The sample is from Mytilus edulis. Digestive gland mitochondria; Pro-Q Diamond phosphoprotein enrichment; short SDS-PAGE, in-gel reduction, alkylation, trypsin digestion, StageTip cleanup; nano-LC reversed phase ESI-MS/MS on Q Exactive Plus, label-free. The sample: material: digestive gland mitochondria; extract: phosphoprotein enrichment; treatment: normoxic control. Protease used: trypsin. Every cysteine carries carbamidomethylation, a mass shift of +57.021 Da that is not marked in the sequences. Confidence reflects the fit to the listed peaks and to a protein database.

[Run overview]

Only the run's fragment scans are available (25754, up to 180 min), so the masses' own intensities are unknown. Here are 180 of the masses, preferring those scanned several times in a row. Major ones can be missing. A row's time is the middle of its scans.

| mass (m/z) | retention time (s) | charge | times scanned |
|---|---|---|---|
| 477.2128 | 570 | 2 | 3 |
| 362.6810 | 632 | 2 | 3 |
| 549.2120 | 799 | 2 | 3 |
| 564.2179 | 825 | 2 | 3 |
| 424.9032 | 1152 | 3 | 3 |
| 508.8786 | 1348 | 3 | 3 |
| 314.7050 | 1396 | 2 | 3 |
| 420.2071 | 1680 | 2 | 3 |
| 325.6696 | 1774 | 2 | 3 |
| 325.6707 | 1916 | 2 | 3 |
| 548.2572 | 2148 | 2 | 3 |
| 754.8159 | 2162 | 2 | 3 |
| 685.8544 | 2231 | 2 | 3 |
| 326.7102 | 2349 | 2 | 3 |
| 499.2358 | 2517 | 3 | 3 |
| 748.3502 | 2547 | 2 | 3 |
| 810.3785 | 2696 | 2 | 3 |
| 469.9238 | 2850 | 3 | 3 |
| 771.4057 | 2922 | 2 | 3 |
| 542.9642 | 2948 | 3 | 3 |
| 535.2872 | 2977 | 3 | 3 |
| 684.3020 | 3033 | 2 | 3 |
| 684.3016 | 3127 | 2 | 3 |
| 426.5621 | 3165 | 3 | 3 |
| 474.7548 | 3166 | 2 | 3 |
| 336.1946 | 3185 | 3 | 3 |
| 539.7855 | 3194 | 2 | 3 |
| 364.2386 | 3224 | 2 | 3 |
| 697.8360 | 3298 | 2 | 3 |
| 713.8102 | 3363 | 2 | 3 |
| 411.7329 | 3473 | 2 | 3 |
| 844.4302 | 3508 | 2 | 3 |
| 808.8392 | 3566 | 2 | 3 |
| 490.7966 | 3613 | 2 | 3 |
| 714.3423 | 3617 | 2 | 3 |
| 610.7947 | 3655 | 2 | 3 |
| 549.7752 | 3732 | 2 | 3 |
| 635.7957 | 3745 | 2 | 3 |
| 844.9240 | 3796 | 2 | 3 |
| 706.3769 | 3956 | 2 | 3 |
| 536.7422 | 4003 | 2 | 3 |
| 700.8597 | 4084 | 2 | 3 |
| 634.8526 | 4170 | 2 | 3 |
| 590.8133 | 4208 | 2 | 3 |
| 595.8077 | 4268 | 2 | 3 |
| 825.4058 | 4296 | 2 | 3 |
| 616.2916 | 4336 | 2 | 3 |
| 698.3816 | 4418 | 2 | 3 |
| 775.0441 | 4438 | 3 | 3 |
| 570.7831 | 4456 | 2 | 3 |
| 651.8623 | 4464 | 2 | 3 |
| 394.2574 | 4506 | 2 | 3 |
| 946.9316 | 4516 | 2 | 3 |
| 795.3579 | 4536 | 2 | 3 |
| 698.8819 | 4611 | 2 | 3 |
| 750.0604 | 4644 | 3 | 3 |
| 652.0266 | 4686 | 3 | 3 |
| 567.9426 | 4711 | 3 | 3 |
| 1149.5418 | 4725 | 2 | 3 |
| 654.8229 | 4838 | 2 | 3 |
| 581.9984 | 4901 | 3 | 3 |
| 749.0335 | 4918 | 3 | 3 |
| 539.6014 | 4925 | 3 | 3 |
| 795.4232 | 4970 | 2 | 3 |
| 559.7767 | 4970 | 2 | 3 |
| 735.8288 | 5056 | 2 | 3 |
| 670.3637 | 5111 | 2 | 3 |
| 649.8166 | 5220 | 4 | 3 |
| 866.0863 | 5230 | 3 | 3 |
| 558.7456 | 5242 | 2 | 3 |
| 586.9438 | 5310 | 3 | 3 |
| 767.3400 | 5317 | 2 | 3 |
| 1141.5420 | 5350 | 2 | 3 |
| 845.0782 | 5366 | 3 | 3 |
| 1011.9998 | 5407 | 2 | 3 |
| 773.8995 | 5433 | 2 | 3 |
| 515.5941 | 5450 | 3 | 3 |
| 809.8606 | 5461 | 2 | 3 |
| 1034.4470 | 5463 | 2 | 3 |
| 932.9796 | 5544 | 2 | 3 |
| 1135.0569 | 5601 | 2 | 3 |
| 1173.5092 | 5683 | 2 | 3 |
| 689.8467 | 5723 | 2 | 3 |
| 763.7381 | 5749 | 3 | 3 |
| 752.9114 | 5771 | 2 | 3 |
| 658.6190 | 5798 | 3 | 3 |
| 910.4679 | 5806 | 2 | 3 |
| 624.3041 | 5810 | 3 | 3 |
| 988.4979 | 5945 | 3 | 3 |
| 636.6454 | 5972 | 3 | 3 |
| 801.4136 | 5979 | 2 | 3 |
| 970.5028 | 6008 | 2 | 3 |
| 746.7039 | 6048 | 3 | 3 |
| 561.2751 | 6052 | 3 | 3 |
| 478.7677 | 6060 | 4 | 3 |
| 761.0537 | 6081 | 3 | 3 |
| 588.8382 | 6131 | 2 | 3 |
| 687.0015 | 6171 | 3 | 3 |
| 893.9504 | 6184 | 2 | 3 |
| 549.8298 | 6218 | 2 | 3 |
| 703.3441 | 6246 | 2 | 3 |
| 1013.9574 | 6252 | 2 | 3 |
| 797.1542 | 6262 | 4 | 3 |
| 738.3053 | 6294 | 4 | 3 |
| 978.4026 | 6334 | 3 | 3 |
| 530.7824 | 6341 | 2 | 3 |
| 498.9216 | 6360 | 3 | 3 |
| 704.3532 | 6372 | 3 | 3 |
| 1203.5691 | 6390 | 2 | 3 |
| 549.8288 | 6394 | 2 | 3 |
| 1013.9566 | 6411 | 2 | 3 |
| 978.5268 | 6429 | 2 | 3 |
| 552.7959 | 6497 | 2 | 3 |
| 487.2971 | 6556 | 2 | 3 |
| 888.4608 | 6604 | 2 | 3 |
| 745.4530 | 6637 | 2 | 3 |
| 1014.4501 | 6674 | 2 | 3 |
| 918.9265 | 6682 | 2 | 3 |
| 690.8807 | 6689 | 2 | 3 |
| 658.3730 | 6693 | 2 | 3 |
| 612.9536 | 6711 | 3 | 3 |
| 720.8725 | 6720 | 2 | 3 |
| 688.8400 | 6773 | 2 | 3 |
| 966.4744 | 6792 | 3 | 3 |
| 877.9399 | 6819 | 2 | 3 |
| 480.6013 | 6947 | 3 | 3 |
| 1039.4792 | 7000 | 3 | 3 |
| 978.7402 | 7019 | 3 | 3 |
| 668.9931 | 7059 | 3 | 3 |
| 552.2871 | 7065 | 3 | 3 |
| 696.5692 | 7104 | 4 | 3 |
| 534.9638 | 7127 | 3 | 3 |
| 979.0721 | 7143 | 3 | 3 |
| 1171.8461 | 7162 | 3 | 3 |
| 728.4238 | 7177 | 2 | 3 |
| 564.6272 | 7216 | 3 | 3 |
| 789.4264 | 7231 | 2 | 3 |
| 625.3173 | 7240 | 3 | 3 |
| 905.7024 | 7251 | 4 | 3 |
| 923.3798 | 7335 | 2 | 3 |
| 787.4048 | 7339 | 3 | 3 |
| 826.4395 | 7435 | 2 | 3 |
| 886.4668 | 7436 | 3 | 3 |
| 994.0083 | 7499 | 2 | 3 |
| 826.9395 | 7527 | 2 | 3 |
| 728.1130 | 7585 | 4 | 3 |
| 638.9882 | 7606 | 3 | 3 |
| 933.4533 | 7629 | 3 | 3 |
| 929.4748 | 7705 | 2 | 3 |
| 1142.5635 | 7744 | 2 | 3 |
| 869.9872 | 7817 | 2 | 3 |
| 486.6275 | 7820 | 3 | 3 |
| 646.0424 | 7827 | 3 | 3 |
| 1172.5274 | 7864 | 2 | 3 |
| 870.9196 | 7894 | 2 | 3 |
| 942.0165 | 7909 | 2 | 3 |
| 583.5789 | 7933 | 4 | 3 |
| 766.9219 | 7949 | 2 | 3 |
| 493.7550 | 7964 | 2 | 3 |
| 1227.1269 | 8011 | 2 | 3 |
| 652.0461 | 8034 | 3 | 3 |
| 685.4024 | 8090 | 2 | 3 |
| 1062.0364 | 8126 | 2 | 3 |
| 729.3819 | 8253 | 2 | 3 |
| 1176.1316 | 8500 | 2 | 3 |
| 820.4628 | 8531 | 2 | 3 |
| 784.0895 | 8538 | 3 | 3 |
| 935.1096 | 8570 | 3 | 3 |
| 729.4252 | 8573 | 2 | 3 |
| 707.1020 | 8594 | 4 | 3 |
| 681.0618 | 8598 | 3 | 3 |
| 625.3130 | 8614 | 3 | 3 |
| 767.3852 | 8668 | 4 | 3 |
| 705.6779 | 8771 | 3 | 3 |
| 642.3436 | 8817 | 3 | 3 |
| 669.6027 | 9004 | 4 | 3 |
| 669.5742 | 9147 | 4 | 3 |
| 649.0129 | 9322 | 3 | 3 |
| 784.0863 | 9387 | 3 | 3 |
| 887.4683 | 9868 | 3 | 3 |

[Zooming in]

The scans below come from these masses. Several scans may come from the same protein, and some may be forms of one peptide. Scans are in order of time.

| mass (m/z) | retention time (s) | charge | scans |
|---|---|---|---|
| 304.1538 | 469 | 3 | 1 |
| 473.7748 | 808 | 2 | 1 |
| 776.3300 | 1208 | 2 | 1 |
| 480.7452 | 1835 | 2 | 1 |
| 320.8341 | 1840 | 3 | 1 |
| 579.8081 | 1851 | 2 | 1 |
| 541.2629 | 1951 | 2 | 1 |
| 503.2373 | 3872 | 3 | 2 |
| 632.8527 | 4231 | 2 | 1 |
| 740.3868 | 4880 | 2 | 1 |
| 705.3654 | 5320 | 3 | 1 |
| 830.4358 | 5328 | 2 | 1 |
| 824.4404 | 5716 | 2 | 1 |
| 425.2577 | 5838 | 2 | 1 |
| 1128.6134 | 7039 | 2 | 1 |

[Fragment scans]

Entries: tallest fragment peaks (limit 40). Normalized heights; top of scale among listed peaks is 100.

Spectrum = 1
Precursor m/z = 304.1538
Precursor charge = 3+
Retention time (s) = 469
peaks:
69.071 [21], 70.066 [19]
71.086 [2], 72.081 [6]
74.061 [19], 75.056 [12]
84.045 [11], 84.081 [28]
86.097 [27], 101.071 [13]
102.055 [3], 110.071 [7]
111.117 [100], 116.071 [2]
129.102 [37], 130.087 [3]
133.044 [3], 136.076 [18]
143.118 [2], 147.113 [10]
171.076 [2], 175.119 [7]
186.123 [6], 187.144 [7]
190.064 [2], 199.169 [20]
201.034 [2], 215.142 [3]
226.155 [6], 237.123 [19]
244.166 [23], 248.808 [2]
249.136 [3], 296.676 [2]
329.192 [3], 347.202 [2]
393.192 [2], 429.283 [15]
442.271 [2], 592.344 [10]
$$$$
ID: GCTYGKPK
Estimated confidence: 99%
Lower-ranked matches: none
From: Ribosomal protein L15 (MEDL_68609, A0A8S3VI04)
Ions assigned: 70.066 (imm(P)), 74.061 (y1^2), 84.081 (imm(K-NH3)), 129.102 (y1-H2O), 130.087 (y1-NH3), 133.044 (imm(C(cam))), 136.076 (imm(Y)), 147.113 (y1), 190.064 (a2), 215.142 (y4^2), 226.155 (y2-H2O), 244.166 (y2), 296.676 (y5^2), 347.202 (y6^2), 429.283 (y4), 592.344 (y5)

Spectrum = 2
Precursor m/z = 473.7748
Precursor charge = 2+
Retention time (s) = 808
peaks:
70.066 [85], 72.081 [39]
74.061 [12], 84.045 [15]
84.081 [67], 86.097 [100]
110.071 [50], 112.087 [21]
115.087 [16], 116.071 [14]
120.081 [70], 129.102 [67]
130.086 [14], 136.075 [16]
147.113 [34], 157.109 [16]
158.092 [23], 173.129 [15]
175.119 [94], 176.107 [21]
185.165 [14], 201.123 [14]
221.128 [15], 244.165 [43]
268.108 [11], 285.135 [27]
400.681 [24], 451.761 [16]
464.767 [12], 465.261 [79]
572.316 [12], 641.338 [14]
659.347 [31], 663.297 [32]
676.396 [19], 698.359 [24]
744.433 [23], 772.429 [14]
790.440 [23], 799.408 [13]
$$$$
ID: RNTTVSLR
Estimated confidence: 98%
Lower-ranked matches: none
From: Ribosomal protein L15 (MEDL_68609, A0A8S3VI04)
Ions assigned: 72.081 (imm(V)), 74.061 (imm(T)), 86.097 (imm(L/I)), 112.087 (imm(R-NH3)), 157.109 (y1-H2O), 158.092 (y1-NH3), 175.119 (y1), 464.767 (prec-H2O^2), 465.261 (prec-NH3^2), 572.316 (b5), 641.338 (b6-H2O), 659.347 (b6), 676.396 (y6), 744.433 (a7), 772.429 (b7), 790.440 (y7)

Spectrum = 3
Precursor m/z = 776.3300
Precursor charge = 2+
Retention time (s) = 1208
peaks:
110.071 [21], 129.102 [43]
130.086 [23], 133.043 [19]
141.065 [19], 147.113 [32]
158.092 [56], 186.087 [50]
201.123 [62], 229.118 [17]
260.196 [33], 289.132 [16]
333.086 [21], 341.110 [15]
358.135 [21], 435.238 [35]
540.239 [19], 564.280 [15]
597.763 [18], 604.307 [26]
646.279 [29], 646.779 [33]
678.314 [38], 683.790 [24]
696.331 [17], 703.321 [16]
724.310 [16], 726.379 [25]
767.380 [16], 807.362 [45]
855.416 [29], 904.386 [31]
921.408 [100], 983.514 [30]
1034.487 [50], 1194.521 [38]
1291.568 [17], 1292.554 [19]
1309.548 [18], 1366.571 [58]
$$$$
ID: NAGDCLNENECKK
Estimated confidence: 99%
Lower-ranked matches: none
From: Leucine-rich repeat-containing protein 59 (MEDL_29533, A0A8S3SCM0)
Ions assigned: 129.102 (y1-H2O), 130.086 (y1-NH3), 133.043 (imm(C(cam))), 147.113 (y1), 158.092 (a2), 186.087 (b2), 289.132 (int CK), 333.086 (int GDC), 341.110 (b4-NH3), 358.135 (b4), 435.238 (y3), 564.280 (y4), 597.763 (y9^2), 683.790 (y11^2), 807.362 (y6), 904.386 (y7-NH3), 921.408 (y7), 1034.487 (y8), 1194.521 (y9), 1309.548 (y10), 1366.571 (y11)

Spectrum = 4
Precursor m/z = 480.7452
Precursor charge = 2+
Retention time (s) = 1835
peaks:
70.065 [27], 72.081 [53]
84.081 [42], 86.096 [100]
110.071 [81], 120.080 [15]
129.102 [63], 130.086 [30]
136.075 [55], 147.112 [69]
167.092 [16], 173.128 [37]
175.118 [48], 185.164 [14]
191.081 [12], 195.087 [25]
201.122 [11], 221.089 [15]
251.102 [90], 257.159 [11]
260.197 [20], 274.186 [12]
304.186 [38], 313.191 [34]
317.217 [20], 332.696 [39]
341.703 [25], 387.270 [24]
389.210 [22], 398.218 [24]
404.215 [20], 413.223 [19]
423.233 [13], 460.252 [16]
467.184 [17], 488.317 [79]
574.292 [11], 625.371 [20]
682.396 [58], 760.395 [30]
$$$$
ID: DYGHTIVR
Estimated confidence: 90%
Lower-ranked matches: none
From: Leucine-rich repeat-containing protein 59 (MEDL_29533, A0A8S3SCM0)
Ions assigned: 72.081 (imm(V)), 86.096 (imm(L/I)), 110.071 (imm(H)), 136.075 (imm(Y)), 167.092 (int GH-CO), 175.118 (y1), 195.087 (int GH), 221.089 (int YG), 251.102 (a2), 257.159 (y2-NH3), 274.186 (y2), 304.186 (y5-H2O^2), 313.191 (y5^2), 332.696 (y6-H2O^2), 341.703 (y6^2), 387.270 (y3), 423.233 (y7^2), 488.317 (y4), 625.371 (y5), 682.396 (y6)

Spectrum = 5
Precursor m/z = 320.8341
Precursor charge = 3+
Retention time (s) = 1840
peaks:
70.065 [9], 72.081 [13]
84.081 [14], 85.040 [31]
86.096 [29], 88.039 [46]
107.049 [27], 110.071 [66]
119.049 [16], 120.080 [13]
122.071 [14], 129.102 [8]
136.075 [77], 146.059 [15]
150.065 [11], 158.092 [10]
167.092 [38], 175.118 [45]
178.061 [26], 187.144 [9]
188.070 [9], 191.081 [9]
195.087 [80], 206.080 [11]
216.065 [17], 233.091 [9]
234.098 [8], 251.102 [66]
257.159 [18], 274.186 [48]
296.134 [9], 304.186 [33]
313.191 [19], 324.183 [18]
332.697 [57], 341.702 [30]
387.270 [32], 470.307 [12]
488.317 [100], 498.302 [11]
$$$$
Same neutral mass as scan 4, at another charge and at about the same time. The peaks in common include that scan's y1, y2, y3, y4, y5^2 and y6^2.
ID: DYGHTIVR
Estimated confidence: 99%
Lower-ranked matches: none
From: Leucine-rich repeat-containing protein 59 (MEDL_29533, A0A8S3SCM0)
Ions assigned: 72.081 (imm(V)), 86.096 (imm(L/I)), 88.039 (a1), 110.071 (imm(H)), 136.075 (imm(Y)), 158.092 (y1-NH3), 167.092 (int GH-CO), 175.118 (y1), 195.087 (int GH), 251.102 (a2), 257.159 (y2-NH3), 274.186 (y2), 296.134 (int GHT), 304.186 (y5-H2O^2), 313.191 (y5^2), 332.697 (y6-H2O^2), 341.702 (y6^2), 387.270 (y3), 470.307 (y4-H2O), 488.317 (y4)

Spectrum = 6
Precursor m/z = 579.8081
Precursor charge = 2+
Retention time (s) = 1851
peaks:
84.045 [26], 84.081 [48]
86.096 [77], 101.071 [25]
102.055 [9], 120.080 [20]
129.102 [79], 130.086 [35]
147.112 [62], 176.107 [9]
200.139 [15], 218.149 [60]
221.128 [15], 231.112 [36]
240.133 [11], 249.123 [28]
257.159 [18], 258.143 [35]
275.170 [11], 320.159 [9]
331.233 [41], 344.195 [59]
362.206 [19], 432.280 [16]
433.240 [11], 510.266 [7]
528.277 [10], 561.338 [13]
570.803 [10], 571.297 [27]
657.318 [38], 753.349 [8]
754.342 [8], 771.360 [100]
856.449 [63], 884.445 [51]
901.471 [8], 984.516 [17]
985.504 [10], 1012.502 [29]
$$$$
ID: ERELENLQK
Estimated confidence: 99%
Lower-ranked matches: none
From: Leucine-rich repeat-containing protein 59 (MEDL_29533, A0A8S3SCM0)
Ions assigned: 84.045 (imm(E-H2O)), 84.081 (imm(K-NH3)), 86.096 (imm(L/I)), 101.071 (imm(Q)), 102.055 (a1), 129.102 (y1-H2O), 130.086 (y1-NH3), 147.112 (y1), 257.159 (y2-H2O), 258.143 (y2-NH3), 275.170 (y2), 320.159 (b5-H2O^2), 510.266 (b4-H2O), 528.277 (b4), 570.803 (prec-H2O^2), 571.297 (prec-NH3^2), 657.318 (b5), 753.349 (b6-H2O), 771.360 (b6), 856.449 (a7), 884.445 (b7), 1012.502 (b8)

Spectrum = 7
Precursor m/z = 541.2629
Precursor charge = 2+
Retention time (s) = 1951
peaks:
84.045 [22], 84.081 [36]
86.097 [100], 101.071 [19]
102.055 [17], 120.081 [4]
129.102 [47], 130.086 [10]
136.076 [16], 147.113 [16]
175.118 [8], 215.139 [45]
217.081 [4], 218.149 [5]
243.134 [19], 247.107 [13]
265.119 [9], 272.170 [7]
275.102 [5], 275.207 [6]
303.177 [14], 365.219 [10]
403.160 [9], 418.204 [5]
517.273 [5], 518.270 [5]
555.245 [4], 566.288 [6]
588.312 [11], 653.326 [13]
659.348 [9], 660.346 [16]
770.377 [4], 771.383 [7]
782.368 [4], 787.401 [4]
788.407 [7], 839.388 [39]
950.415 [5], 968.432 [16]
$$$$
ID: IEGESSNFAK
Estimated confidence: 99%
Lower-ranked matches: none
From: G domain-containing protein (MEDL_34091, A0A8S3SHS8)
Ions assigned: 84.045 (imm(E-H2O)), 84.081 (imm(K-NH3)), 86.097 (imm(L/I)), 102.055 (imm(E)), 120.081 (imm(F)), 129.102 (y1-H2O), 130.086 (y1-NH3), 147.113 (y1), 215.139 (a2), 217.081 (int ES), 218.149 (y2), 243.134 (b2), 365.219 (y3), 566.288 (y5), 653.326 (y6), 782.368 (y7), 839.388 (y8), 950.415 (y9-H2O), 968.432 (y9)

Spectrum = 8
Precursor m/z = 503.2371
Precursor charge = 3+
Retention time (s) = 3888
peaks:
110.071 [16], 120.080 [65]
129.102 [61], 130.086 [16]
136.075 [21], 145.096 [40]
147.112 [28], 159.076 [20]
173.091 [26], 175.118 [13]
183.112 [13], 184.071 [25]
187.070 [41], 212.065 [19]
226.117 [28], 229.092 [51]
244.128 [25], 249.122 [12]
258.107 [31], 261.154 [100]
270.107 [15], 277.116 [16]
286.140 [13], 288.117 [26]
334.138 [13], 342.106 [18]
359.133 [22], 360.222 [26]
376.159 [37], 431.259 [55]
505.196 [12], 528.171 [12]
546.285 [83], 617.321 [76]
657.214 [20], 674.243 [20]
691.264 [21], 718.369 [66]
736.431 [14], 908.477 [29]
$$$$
ID: no confident match

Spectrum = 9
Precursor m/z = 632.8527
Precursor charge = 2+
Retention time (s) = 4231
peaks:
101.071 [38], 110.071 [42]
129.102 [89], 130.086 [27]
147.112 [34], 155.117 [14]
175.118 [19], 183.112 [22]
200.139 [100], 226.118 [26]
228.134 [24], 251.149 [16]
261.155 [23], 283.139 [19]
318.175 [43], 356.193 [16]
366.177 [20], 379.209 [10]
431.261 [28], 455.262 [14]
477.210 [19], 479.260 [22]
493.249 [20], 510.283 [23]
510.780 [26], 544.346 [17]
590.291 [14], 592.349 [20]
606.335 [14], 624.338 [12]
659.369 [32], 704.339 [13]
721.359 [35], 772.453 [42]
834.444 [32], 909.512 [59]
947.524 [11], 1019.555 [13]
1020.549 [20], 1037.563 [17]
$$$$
ID: NLQHLDLLGNK
Estimated confidence: 99%
Lower-ranked matches: none
From: Leucine-rich repeat-containing protein 59 (MEDL_29533, A0A8S3SCM0)
Ions assigned: 101.071 (imm(Q)), 110.071 (imm(H)), 129.102 (y1-H2O), 130.086 (y1-NH3), 147.112 (y1), 200.139 (a2), 228.134 (b2), 251.149 (int HL), 261.155 (y2), 318.175 (y3), 356.193 (b3), 366.177 (int HLD), 379.209 (int LQH), 431.261 (y4), 455.262 (y8^2), 479.260 (int HLDL), 493.249 (b4), 510.283 (y9-H2O^2), 510.780 (y9-NH3^2), 544.346 (y5), 606.335 (b5), 624.338 (prec-NH3^2), 659.369 (y6), 704.339 (b6-NH3), 721.359 (b6), 772.453 (y7), 834.444 (b7), 909.512 (y8), 947.524 (b8), 1019.555 (y9-H2O), 1020.549 (y9-NH3), 1037.563 (y9)

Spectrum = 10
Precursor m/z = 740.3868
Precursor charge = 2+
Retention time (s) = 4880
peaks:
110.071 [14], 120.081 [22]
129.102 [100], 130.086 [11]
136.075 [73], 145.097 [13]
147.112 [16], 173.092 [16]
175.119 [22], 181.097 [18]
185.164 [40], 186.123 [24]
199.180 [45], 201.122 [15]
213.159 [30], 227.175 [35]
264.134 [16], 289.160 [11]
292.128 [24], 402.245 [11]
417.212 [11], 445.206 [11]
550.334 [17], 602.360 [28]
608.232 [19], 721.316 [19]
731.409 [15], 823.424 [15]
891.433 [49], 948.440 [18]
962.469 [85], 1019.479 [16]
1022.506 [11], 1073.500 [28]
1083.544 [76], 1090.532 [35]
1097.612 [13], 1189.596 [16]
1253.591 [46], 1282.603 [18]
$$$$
ID: ILYQACESILNR
Estimated confidence: 99%
Lower-ranked matches: none
From: G domain-containing protein (MEDL_34091, A0A8S3SHS8)
Ions assigned: 136.075 (imm(Y)), 175.119 (y1), 199.180 (a2), 201.122 (int SI), 227.175 (b2), 289.160 (y2), 402.245 (y3), 602.360 (y5), 731.409 (y6), 891.433 (y7), 962.469 (y8), 1073.500 (y9-NH3), 1090.532 (y9), 1253.591 (y10)
Likely interfering peptide: QYGLAVQIADCDK, 2+, precursor 740.86. Ions: 147.112 (y1), 292.128 (b2), 608.232 (y5), 721.316 (y6), 948.440 (y8), 1019.479 (y9)

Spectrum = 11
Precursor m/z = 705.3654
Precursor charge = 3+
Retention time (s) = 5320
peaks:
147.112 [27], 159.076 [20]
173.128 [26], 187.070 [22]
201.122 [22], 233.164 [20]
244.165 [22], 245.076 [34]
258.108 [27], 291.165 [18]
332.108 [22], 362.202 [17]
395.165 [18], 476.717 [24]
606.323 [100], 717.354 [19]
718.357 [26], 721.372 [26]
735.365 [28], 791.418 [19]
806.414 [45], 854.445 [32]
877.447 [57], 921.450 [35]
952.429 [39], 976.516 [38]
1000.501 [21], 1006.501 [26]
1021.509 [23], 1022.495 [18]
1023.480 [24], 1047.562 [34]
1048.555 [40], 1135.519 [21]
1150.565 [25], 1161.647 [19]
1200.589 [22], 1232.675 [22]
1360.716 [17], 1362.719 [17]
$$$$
ID: ISDEIGHEALAVAFRPGSDK with an M+2 precursor
Estimated confidence: 90%
Lower-ranked matches: none
From: G domain-containing protein (MEDL_34091, A0A8S3SHS8)
Ions assigned: 147.112 (y1), 173.128 (a2), 201.122 (b2), 332.108 (int SDE), 395.165 (int GHEA), 476.717 (b9^2), 718.357 (b14-H2O^2), 806.414 (y7), 877.447 (y8), 952.429 (b9), 976.516 (y9), 1047.562 (y10), 1360.716 (y13)

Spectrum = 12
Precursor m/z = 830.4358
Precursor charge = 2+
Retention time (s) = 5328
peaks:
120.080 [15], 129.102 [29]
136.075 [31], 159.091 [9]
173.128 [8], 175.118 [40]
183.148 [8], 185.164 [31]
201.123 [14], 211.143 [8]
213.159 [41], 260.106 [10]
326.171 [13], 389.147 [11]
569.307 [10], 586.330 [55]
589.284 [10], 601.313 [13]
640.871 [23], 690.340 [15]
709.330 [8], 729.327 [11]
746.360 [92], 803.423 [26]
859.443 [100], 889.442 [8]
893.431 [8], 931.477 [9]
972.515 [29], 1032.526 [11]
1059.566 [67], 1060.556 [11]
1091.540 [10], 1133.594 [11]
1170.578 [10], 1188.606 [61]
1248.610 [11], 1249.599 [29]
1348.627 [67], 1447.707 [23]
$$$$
ID: LVVCESILCPSQVR
Estimated confidence: 99%
Lower-ranked matches: none
From: Sulfide:quinone oxidoreductase, mitochondrial (MEDL_8867, A0A8S3QE95)
Ions assigned: 173.128 (int SI-CO), 175.118 (y1), 185.164 (a2), 201.123 (int SI), 213.159 (b2), 260.106 (int VC), 389.147 (int VCE), 569.307 (y5-NH3), 586.330 (y5), 601.313 (b5), 729.327 (y6-NH3), 746.360 (y6), 859.443 (y7), 972.515 (y8), 1059.566 (y9), 1170.578 (y10-H2O), 1188.606 (y10), 1348.627 (y11), 1447.707 (y12)

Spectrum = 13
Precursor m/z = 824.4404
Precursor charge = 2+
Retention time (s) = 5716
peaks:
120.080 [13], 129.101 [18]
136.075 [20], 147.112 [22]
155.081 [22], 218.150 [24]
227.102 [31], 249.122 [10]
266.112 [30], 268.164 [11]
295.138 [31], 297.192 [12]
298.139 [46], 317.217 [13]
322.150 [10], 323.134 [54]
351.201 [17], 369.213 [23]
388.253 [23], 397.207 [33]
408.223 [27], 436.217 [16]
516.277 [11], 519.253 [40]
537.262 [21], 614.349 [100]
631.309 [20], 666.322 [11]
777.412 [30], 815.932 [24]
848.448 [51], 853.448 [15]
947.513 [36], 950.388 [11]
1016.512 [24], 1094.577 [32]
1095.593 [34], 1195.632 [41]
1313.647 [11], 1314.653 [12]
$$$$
ID: QGPGLTFVAYPEAVAK
Estimated confidence: 99%
Lower-ranked matches: none
From: a variant or close relative of Uncharacterized protein (MEDL_42657, A0A8S3TE52)
Ions assigned: 120.080 (imm(F)), 129.101 (y1-H2O), 136.075 (imm(Y)), 147.112 (y1), 155.081 (int GP), 218.150 (y2), 227.102 (int PE), 249.122 (int TF), 266.112 (b3-NH3), 268.164 (int PGL), 298.139 (int PEA), 317.217 (y3), 322.150 (b4-H2O), 323.134 (b4-NH3), 369.213 (int PGLT), 388.253 (y4), 397.207 (int PEAV), 436.217 (b5-NH3), 516.277 (int PGLTF), 537.262 (b6-NH3), 614.349 (y6), 777.412 (y7), 815.932 (prec-NH3^2), 848.448 (y8), 853.448 (b9-H2O), 947.513 (y9), 1016.512 (b10-H2O), 1094.577 (y10), 1195.632 (y11), 1313.647 (b13-H2O), 1314.653 (b13-H2O M+1)

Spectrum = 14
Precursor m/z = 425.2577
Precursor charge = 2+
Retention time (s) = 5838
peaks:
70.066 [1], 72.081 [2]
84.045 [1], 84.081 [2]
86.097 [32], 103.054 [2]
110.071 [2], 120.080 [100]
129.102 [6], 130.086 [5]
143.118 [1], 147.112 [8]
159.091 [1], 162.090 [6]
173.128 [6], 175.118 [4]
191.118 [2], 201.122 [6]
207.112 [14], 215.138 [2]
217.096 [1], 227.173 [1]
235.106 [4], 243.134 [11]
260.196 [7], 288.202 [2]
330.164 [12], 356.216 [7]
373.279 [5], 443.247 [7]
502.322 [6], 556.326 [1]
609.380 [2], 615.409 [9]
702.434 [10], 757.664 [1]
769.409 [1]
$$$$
ID: FSLELLK
Estimated confidence: 98%
Lower-ranked matches: none
From: RDH12 (MEDL_59370, A0A8S3UME8)
Ions assigned: 84.045 (imm(E-H2O)), 84.081 (imm(K-NH3)), 86.097 (imm(L/I)), 120.080 (imm(F)), 129.102 (y1-H2O), 130.086 (y1-NH3), 147.112 (y1), 173.128 (int SL-CO), 201.122 (int SL), 207.112 (a2), 215.138 (int LE-CO), 217.096 (b2-H2O), 227.173 (int LL), 235.106 (b2), 243.134 (int LE), 260.196 (y2), 330.164 (int SLE), 356.216 (int LEL), 373.279 (y3), 443.247 (int SLEL), 502.322 (y4), 615.409 (y5), 702.434 (y6)

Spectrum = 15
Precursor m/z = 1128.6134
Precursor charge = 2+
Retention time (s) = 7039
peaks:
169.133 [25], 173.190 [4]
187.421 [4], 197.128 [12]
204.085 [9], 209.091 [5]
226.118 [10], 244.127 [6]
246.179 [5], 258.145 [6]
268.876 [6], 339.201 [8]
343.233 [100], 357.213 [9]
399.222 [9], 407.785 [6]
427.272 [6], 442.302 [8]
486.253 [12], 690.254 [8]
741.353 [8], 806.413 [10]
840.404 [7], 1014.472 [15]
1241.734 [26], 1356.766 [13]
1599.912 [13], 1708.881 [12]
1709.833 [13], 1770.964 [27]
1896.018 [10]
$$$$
ID: DKLEGNELDLGLSNLTTVPVK with an M+1 precursor
Estimated confidence: 90%
Lower-ranked matches: none
From: Leucine-rich repeat-containing protein 59 (MEDL_29533, A0A8S3SCM0)
Ions assigned: 169.133 (int VP-CO), 197.128 (int VP), 226.118 (b2-H2O), 244.127 (b2), 246.179 (y2), 258.145 (int GLS), 339.201 (b3-H2O), 343.233 (y3), 357.213 (b3), 399.222 (int LDLG), 442.302 (y4), 486.253 (b4), 741.353 (b14-NH3^2), 806.413 (b15^2), 1014.472 (b9), 1241.734 (y12), 1356.766 (y13)

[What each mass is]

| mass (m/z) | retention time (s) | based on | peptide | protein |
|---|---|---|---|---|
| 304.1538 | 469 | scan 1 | GCTYGKPK | Ribosomal protein L15 (A0A8S3VI04) |
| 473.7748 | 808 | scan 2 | RNTTVSLR | Ribosomal protein L15 (A0A8S3VI04) |
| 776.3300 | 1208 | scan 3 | NAGDCLNENECKK | Leucine-rich repeat-containing protein 59 (A0A8S3SCM0) |
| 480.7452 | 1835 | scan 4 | DYGHTIVR | Leucine-rich repeat-containing protein 59 (A0A8S3SCM0) |
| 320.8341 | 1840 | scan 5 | DYGHTIVR | Leucine-rich repeat-containing protein 59 (A0A8S3SCM0) |
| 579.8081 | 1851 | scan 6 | ERELENLQK | Leucine-rich repeat-containing protein 59 (A0A8S3SCM0) |
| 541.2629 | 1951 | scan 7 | IEGESSNFAK | G domain-containing protein (A0A8S3SHS8) |
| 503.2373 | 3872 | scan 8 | no label | - |
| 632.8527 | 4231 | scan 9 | NLQHLDLLGNK | Leucine-rich repeat-containing protein 59 (A0A8S3SCM0) |
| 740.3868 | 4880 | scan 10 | ILYQACESILNR | G domain-containing protein (A0A8S3SHS8) |
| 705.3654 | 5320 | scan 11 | ISDEIGHEALAVAFRPGSDK with an M+2 precursor | G domain-containing protein (A0A8S3SHS8) |
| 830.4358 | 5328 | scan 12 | LVVCESILCPSQVR | Sulfide:quinone oxidoreductase, mitochondrial (A0A8S3QE95) |
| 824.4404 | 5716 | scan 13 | QGPGLTFVAYPEAVAK | a variant or close relative of Uncharacterized protein (A0A8S3TE52) |
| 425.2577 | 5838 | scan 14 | FSLELLK | RDH12 (A0A8S3UME8) |
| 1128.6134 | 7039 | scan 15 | DKLEGNELDLGLSNLTTVPVK with an M+1 precursor | Leucine-rich repeat-containing protein 59 (A0A8S3SCM0) |

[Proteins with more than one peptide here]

- Scans 1 and 2: 2 peptides of Ribosomal protein L15 (MEDL_68609, A0A8S3VI04). These scans cover residues 44-51 and 160-167 of its 170 residues.
- Scans 3, 4, 5, 6, 9 and 15: 5 peptides of Leucine-rich repeat-containing protein 59 (MEDL_29533, A0A8S3SCM0). These scans cover residues 8-28, 81-91, 122-134, 161-169 and 259-266 of its 291 residues.
- Scans 7, 10 and 11: 3 peptides of G domain-containing protein (MEDL_34091, A0A8S3SHS8). These scans cover residues 154-163 and 253-284 of its 354 residues.